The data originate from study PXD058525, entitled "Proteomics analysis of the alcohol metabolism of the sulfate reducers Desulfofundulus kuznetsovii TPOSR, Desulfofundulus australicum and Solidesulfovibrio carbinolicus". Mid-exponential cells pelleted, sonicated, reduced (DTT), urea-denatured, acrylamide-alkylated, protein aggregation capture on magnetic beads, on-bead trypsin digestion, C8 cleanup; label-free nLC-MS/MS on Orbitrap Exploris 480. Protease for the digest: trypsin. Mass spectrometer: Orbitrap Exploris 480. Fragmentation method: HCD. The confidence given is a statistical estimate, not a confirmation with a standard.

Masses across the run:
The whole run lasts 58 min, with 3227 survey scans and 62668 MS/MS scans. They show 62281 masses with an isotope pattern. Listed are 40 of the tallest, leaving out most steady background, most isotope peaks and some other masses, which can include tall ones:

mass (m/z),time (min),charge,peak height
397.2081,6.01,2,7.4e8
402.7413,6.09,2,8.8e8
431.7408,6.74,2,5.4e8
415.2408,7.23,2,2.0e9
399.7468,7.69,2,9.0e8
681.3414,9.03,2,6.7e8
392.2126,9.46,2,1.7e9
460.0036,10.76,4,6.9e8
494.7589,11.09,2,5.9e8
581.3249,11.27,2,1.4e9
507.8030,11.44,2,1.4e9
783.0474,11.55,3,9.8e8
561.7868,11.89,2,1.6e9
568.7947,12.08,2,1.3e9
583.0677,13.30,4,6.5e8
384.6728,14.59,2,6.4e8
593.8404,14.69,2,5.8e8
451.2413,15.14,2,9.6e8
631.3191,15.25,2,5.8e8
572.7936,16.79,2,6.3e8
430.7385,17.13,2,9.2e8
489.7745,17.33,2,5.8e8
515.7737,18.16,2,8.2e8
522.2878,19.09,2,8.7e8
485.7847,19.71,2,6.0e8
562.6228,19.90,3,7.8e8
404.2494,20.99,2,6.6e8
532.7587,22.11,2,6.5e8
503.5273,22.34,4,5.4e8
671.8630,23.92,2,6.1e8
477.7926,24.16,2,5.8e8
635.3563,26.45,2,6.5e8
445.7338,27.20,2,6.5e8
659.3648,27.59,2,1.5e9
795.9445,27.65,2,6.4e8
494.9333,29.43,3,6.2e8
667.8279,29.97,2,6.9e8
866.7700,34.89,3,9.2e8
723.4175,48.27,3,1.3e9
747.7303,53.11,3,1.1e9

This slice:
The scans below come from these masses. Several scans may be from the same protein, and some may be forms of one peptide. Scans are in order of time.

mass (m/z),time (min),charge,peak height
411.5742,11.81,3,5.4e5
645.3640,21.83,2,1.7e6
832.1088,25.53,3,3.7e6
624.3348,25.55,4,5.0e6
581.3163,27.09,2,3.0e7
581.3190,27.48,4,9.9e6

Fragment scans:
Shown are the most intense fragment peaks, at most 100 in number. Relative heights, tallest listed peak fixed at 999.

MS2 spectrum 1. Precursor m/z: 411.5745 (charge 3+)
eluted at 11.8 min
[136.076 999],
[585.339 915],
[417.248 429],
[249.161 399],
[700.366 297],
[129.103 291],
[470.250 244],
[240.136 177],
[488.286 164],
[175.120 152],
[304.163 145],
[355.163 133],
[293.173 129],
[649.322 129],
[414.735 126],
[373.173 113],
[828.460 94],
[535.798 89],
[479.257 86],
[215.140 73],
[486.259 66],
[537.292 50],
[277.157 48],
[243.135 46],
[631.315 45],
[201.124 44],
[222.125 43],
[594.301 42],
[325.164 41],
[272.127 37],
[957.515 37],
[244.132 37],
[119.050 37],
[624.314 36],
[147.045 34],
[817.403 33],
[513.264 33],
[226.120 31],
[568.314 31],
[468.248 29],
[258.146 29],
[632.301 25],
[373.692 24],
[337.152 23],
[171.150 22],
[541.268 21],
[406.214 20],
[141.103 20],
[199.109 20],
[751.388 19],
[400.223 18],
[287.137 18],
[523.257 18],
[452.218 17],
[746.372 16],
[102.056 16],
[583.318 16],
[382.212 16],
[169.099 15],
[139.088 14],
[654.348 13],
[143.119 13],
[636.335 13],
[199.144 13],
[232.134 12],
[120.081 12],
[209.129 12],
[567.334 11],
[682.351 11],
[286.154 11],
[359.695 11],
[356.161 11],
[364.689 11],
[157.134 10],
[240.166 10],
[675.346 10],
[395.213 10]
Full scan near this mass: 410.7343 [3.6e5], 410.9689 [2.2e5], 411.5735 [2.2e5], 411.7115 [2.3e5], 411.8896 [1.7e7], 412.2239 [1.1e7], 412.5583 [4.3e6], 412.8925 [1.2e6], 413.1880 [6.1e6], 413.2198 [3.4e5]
Hits: unassigned

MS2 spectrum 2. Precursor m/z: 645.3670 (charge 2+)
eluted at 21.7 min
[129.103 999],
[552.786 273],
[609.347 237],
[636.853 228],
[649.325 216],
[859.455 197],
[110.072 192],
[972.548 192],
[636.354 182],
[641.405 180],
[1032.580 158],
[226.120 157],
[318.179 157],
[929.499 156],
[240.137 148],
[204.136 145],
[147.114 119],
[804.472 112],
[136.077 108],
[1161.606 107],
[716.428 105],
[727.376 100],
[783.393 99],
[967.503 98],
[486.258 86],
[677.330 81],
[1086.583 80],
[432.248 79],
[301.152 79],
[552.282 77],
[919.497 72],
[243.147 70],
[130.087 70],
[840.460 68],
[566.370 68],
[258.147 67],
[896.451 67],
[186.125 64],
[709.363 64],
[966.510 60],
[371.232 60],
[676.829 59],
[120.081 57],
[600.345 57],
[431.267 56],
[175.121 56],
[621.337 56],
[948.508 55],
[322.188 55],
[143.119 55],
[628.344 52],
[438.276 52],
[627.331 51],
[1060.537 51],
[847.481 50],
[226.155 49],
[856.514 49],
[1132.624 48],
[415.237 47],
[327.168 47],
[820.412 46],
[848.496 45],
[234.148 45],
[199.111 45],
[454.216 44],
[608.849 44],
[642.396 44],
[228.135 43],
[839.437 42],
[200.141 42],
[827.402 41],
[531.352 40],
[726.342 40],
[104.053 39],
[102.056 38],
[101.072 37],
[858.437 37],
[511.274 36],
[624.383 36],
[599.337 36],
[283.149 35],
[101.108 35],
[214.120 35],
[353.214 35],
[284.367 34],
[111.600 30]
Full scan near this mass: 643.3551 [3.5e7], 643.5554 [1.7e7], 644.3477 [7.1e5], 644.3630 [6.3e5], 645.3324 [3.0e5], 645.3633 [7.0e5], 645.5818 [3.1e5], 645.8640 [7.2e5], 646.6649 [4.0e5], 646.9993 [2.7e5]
Hits:
1. KELDYPLLNKG (confidence 90%)
From: Glycine--tRNA ligase alpha subunit (glyQ, A0A4V0YQU6, Solidesulfovibrio carbinolicus)
Labelled peaks:
m/z 636.853: parent-17^2+
m/z 649.325: b5
m/z 859.455: b7
m/z 972.548: b8
m/z 636.354: parent-18^2+
m/z 641.405: y6
m/z 1032.580: y9
m/z 318.179: y3
m/z 240.137: b2-18
m/z 204.136: y2
m/z 804.472: y7
m/z 136.077: imm Y
m/z 486.258: b4
m/z 1086.583: b9
m/z 301.152: y3-17
m/z 919.497: y8
m/z 566.370: int. PLLNK
m/z 258.147: b2
m/z 186.125: y2-18
m/z 371.232: b3
m/z 431.267: y4
m/z 438.276: int. PLLN
m/z 102.056: imm E
m/z 624.383: y6-17
m/z 599.337: b10-17^2+
m/z 101.108: a1
Probably mixed in: KAPTQGSGITANVYEMPKEAVEEK [z=4] - y1 147.114, b2 200.141, b8 727.376, b9 840.460, y8 929.499, y9 1060.537

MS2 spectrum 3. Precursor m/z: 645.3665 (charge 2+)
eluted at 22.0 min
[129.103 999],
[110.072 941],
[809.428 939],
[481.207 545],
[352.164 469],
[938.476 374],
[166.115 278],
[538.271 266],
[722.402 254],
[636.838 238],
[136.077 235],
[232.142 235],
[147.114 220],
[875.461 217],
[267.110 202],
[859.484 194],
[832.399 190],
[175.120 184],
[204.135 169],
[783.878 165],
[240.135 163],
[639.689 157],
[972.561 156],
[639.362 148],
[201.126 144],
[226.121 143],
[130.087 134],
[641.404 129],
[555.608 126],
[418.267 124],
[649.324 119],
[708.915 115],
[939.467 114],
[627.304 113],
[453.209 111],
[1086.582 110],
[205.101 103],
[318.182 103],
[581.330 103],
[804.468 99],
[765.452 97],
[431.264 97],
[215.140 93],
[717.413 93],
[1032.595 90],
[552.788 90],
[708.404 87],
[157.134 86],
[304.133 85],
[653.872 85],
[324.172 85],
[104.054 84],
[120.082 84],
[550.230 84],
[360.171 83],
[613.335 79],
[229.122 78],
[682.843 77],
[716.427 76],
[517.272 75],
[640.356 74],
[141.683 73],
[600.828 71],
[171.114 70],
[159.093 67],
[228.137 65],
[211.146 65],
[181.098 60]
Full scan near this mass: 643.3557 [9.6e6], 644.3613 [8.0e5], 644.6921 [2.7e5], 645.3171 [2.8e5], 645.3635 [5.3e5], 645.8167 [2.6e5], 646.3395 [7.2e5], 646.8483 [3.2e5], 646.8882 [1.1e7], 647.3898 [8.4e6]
Same precursor as scan 2 and at about the same time. Shared peaks include that scan's b5, b9, y2, y3, y4, y6 and y7.
Hits:
1. KELDYPLLNKG (confidence 90%)
From: Glycine--tRNA ligase alpha subunit (glyQ, A0A4V0YQU6, Solidesulfovibrio carbinolicus)
Labelled peaks:
m/z 136.077: imm Y
m/z 204.135: y2
m/z 240.135: b2-18
m/z 641.404: y6
m/z 649.324: b5
m/z 1086.582: b9
m/z 318.182: y3
m/z 804.468: y7
m/z 431.264: y4

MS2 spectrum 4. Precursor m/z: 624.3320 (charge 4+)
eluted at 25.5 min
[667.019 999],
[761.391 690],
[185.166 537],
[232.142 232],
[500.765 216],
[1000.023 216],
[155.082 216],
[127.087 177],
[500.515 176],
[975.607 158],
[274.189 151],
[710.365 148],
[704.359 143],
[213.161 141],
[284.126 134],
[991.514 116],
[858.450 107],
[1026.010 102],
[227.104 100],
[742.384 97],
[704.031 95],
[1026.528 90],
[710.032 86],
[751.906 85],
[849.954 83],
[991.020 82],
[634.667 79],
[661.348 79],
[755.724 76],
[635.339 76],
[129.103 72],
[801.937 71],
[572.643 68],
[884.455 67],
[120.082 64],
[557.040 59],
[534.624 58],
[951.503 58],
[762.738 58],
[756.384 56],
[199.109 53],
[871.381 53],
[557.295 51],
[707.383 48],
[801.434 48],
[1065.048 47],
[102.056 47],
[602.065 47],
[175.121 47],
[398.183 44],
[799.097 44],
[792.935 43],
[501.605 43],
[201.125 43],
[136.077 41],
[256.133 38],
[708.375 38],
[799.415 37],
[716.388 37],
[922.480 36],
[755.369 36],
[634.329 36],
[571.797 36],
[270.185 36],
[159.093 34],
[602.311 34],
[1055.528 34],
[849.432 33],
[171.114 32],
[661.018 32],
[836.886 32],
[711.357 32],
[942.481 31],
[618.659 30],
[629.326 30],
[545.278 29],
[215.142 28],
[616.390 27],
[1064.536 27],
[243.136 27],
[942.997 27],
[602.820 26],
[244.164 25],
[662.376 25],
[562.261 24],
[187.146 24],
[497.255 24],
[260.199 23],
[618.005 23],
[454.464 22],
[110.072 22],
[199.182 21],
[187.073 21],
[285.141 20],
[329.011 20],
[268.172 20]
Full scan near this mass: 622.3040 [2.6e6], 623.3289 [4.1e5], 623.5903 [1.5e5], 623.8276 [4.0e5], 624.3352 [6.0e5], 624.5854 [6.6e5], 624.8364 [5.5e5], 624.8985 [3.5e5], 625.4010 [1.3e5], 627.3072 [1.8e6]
Hits:
1. VIGPEPWNVAYVQPSRRPTDGR (confidence 99%)
From: Glycine--tRNA ligase alpha subunit (glyQ, A0A4V0YQU6, Solidesulfovibrio carbinolicus)
Labelled peaks:
m/z 667.019: y17^3+
m/z 761.391: y20^3+
m/z 185.166: a2
m/z 232.142: y2
m/z 1000.023: y17^2+
m/z 155.082: int. GP
m/z 127.087: int. GP-28
m/z 710.365: y18^3+ isotope
m/z 213.161: b2
m/z 284.126: int. GPE
m/z 991.514: y17-17^2+
m/z 858.450: y15^2+
m/z 227.104: int. PE
m/z 742.384: y19^3+
m/z 710.032: y18^3+
m/z 751.906: y13^2+
m/z 849.954: y15-17^2+
m/z 991.020: y17-18^2+
m/z 634.667: y16^3+
m/z 801.937: y14^2+ isotope
m/z 572.643: y15^3+
m/z 557.040: y19^4+
m/z 534.624: y14^3+
m/z 951.503: y16^2+
m/z 199.109: int. PT
m/z 557.295: y19^4+ isotope
m/z 707.383: y12-18^2+
m/z 801.434: y14^2+
m/z 102.056: imm E
m/z 175.121: y1
m/z 398.183: int. PWN
m/z 799.097: y21^3+
m/z 792.935: y14-17^2+
m/z 501.605: y13^3+
m/z 136.077: imm Y
m/z 716.388: y12^2+
m/z 270.185: b3
m/z 159.093: imm W
m/z 1055.528: y18-18^2+
m/z 171.114: int. IG
m/z 942.481: y16-18^2+
m/z 545.278: y5
m/z 1064.536: y18^2+
m/z 942.997: y16-17^2+
m/z 497.255: int. PWNV

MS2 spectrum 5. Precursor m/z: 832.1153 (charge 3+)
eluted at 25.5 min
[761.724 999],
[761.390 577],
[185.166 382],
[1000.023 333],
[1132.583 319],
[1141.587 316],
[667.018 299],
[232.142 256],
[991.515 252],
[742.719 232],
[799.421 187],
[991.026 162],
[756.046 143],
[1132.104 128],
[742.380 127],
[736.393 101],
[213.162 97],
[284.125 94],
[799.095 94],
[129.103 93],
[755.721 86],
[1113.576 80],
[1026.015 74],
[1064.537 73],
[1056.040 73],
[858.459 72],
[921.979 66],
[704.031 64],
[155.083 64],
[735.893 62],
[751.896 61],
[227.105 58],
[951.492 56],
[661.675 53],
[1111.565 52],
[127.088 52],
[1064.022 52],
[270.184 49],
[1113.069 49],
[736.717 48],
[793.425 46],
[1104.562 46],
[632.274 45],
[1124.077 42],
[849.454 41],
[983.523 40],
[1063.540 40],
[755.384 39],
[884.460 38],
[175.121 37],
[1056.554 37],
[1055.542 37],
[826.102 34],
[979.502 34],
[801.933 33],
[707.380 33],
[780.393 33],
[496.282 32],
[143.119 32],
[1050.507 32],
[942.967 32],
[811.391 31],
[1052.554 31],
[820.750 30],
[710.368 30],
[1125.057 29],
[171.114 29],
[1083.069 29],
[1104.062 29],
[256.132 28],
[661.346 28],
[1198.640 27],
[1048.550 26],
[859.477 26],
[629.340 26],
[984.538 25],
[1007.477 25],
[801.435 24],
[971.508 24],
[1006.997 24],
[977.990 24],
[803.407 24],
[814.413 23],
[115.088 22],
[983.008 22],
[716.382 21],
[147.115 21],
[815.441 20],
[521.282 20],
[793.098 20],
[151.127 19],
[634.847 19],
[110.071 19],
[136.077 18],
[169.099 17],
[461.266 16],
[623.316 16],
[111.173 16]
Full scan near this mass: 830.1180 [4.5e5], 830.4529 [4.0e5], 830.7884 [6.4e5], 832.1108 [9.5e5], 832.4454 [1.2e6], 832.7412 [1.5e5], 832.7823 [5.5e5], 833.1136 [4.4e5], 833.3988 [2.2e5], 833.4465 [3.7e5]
The same neutral mass as scan 4, at another charge and at about the same time. The peaks in common include that scan's y12^2+, y13^2+, y14^2+, y15^2+, y16^2+, y17^2+, y18^2+ and y19^3+.
Hits:
1. VIGPEPWNVAYVQPSRRPTDGR (confidence 90%)
From: Glycine--tRNA ligase alpha subunit (glyQ, A0A4V0YQU6, Solidesulfovibrio carbinolicus)
Labelled peaks:
m/z 761.390: b7-18
m/z 185.166: a2
m/z 1000.023: y17^2+
m/z 1132.583: y20-18^2+
m/z 1141.587: y20^2+
m/z 232.142: y2
m/z 991.515: y17-17^2+
m/z 742.719: y19^3+ isotope
m/z 991.026: y17-18^2+
m/z 1132.104: b20^2+
m/z 742.380: y19^3+
m/z 213.162: b2
m/z 284.125: int. GPE
m/z 1113.576: y19^2+ isotope
m/z 1064.537: y18^2+
m/z 1056.040: y18-17^2+
m/z 858.459: y15^2+
m/z 155.083: int. GP
m/z 751.896: y13^2+
m/z 227.105: int. PE
m/z 951.492: y16^2+
m/z 127.088: int. GP-28
m/z 270.184: b3
m/z 1113.069: y19^2+
m/z 1104.562: y19-17^2+
m/z 849.454: y15-18^2+
m/z 175.121: y1
m/z 1055.542: y18-18^2+
m/z 826.102: parent-18^3+
m/z 801.933: y14^2+ isotope
m/z 707.380: y12-18^2+
m/z 496.282: b5
m/z 143.119: int. IG-28
m/z 942.967: y16-17^2+
m/z 171.114: int. IG
m/z 1104.062: y19-18^2+
m/z 801.435: y14^2+
m/z 716.382: y12^2+
m/z 521.282: y9^2+
m/z 634.847: y11^2+
m/z 136.077: imm Y

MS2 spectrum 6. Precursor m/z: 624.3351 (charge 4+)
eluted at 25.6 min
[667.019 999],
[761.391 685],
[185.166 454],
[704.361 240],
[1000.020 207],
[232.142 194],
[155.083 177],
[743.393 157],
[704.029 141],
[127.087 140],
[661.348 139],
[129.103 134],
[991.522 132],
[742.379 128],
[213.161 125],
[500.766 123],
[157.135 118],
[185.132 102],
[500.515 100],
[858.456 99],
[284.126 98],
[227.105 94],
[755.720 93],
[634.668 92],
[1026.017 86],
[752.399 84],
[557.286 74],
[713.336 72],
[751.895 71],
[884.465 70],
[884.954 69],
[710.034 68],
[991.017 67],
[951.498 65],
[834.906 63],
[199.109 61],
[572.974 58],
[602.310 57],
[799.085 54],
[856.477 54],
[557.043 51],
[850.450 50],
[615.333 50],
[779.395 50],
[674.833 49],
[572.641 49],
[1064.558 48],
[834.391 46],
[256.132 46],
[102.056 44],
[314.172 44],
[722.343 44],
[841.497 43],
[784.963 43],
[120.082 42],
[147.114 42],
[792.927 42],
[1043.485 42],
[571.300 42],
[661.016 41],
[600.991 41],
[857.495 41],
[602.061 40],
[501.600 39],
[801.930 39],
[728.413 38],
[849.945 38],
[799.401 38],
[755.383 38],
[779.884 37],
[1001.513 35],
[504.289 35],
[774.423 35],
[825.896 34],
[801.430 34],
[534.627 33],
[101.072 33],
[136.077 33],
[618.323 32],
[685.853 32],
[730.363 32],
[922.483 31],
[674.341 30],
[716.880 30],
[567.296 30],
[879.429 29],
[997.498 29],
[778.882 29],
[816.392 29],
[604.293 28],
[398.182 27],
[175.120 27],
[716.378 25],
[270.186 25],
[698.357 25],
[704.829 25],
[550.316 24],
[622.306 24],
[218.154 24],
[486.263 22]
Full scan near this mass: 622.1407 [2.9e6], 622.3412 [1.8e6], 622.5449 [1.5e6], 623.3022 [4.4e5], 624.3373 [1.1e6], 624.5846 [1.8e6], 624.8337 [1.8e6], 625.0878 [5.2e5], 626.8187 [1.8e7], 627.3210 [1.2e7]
The same precursor as scan 4 and at about the same time. Recurring here: that scan's y17^2+, y17^3+, y18^2+, y18^3+, y19^3+, y19^4+, y20^3+ and y21^3+.
Hits:
1. VIGPEPWNVAYVQPSRRPTDGR (confidence 99%)
From: Glycine--tRNA ligase alpha subunit (glyQ, A0A4V0YQU6, Solidesulfovibrio carbinolicus)
Labelled peaks:
m/z 667.019: y17^3+
m/z 761.391: y20^3+
m/z 185.166: a2
m/z 1000.020: y17^2+
m/z 232.142: y2
m/z 155.083: int. GP
m/z 743.393: y13-17^2+
m/z 127.087: int. GP-28
m/z 991.522: y17-17^2+
m/z 742.379: y19^3+
m/z 213.161: b2
m/z 858.456: y15^2+
m/z 284.126: int. GPE
m/z 227.105: int. PE
m/z 634.668: y16^3+
m/z 752.399: y13^2+ isotope
m/z 751.895: y13^2+
m/z 710.034: y18^3+
m/z 991.017: y17-18^2+
m/z 951.498: y16^2+
m/z 199.109: int. PT
m/z 572.974: y15^3+ isotope
m/z 799.085: y21^3+
m/z 557.043: y19^4+
m/z 850.450: y15-17^2+ isotope
m/z 572.641: y15^3+
m/z 1064.558: y18^2+
m/z 102.056: imm E
m/z 792.927: y14-17^2+
m/z 501.600: y13^3+
m/z 801.930: y14^2+ isotope
m/z 849.945: y15-17^2+
m/z 801.430: y14^2+
m/z 534.627: y14^3+
m/z 101.072: imm Q
m/z 136.077: imm Y
m/z 716.880: y12^2+ isotope
m/z 398.182: int. PWN
m/z 175.120: y1
m/z 716.378: y12^2+
m/z 270.186: b3

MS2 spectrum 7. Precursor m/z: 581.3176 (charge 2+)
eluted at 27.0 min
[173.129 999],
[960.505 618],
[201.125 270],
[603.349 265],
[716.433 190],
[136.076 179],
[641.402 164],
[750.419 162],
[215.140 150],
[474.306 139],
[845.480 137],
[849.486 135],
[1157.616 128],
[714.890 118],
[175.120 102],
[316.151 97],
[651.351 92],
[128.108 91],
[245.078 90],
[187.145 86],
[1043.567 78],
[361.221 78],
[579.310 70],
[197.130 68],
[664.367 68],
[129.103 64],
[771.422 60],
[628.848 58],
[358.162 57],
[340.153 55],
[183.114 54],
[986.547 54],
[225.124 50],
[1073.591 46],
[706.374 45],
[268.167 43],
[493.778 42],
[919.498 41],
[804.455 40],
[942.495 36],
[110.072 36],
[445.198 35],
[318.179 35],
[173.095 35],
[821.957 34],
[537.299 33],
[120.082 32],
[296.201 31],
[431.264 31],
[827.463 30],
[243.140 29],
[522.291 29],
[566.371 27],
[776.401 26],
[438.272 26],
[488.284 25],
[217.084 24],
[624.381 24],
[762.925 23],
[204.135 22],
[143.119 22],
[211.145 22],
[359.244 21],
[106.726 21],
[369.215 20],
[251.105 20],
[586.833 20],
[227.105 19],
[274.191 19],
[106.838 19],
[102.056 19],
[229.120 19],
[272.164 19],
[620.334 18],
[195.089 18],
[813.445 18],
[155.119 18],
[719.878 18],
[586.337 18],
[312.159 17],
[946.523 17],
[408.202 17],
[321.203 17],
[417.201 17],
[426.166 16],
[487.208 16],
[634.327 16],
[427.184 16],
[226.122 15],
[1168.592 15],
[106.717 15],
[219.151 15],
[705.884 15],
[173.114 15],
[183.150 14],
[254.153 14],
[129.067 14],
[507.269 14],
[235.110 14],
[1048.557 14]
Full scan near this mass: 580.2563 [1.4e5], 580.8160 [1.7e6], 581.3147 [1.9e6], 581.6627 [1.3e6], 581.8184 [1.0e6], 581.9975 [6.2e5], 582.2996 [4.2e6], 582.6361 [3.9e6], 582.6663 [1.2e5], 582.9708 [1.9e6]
Hits:
1. SIDELELSVR isolated at M+1 (confidence 90%)
From: DNA-directed RNA polymerase subunit alpha (rpoA, A0A4P6HMG9, Solidesulfovibrio carbinolicus)
Labelled peaks:
m/z 173.129: a2
m/z 960.505: y8
m/z 201.125: b2
m/z 603.349: y5
m/z 716.433: y6
m/z 474.306: y4
m/z 845.480: y7
m/z 175.120: y1
m/z 316.151: b3
m/z 245.078: int. DE
m/z 361.221: y3
m/z 358.162: int. IDE
m/z 340.153: int. IDE-18
m/z 183.114: b2-18
m/z 1073.591: y9
m/z 942.495: y8-18
m/z 445.198: b4
m/z 537.299: y9^2+
m/z 827.463: y7-18
m/z 217.084: int. DE-28
m/z 274.191: y2
m/z 102.056: imm E
m/z 229.120: int. ID
m/z 417.201: a4
m/z 487.208: int. DELE
m/z 427.184: b4-18
Probably mixed in: VTLTAVNGHVVYELAR [z=3] - y3 359.244, y4 488.284, y5 651.351, y6 750.419, y7 849.486, y8 986.547, y9 1043.567, y10 1157.616

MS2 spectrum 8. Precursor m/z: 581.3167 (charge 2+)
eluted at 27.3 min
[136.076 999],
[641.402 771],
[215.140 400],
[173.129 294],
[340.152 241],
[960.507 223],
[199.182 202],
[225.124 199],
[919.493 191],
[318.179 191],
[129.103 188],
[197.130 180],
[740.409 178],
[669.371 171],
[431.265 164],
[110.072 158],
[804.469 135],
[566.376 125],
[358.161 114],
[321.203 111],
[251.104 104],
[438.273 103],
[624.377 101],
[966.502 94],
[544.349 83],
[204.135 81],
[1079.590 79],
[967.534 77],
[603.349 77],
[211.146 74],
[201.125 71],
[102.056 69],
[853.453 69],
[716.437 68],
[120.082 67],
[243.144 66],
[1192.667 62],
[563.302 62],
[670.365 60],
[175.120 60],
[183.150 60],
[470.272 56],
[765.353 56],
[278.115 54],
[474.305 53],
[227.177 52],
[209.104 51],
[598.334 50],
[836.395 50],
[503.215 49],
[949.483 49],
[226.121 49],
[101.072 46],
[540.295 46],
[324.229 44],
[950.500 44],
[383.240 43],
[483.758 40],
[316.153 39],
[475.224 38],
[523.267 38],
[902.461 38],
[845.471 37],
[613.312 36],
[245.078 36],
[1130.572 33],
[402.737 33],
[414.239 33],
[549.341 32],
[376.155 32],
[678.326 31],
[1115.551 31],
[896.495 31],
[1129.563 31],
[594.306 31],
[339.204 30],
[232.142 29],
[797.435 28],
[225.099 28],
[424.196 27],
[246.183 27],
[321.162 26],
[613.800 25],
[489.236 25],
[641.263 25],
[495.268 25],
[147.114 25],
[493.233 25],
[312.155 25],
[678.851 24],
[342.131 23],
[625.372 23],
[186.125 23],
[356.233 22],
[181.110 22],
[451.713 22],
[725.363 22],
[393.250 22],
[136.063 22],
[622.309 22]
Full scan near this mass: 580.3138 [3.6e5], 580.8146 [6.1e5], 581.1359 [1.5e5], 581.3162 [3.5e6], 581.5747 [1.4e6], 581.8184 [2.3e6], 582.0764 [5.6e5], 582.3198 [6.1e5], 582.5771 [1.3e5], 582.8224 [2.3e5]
Compared with scan 3, the neutral mass is about 128.10 Da lighter. Shared peaks include scan 3's y2, y3, y4, y6 and y7.
Hits:
1. ELDYPLLNKG (confidence 98%)
From: Glycine--tRNA ligase alpha subunit (glyQ, A0A4V0YQU6, Solidesulfovibrio carbinolicus)
Labelled peaks:
m/z 136.076: imm Y
m/z 641.402: y6
m/z 215.140: a2
m/z 340.152: b3-18
m/z 225.124: b2-18
m/z 919.493: y8
m/z 318.179: y3
m/z 431.265: y4
m/z 804.469: y7
m/z 358.161: b3
m/z 321.203: y6^2+
m/z 438.273: int. PLLN
m/z 624.377: y6-17
m/z 544.349: y5
m/z 204.135: y2
m/z 211.146: int. PL
m/z 102.056: a1
m/z 243.144: int. NK
m/z 183.150: int. PL-28
m/z 503.215: b4-18
m/z 324.229: int. PLL
m/z 902.461: y8-17
m/z 402.737: y7^2+
m/z 414.239: y4-17
m/z 376.155: int. DYP
m/z 489.236: int. LDYP
m/z 186.125: y2-18
m/z 356.233: int. LNK
Probably mixed in: IIQQVRPDEIYNLAAQSHVK [z=4] - y1 147.114, b2 227.177, y2 246.183, y3 383.240, y4 470.272, y5 598.334, y6 669.371, y7 740.409, y9 967.534, b9 1079.590, b10 1192.667

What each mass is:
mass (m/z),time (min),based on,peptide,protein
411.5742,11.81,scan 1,unlabelled,-
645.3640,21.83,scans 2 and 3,KELDYPLLNKG,glyQ
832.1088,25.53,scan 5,VIGPEPWNVAYVQPSRRPTDGR,glyQ
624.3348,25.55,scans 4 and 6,VIGPEPWNVAYVQPSRRPTDGR,glyQ
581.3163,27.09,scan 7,SIDELELSVR isolated at M+1,rpoA
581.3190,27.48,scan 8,ELDYPLLNKG,glyQ

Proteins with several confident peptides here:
- Scans 2, 3, 4, 5, 6 and 8: 3 peptides of Glycine--tRNA ligase alpha subunit (glyQ, A0A4V0YQU6, Solidesulfovibrio carbinolicus). These scans cover residues 42-63 and 280-290 of its 290 residues.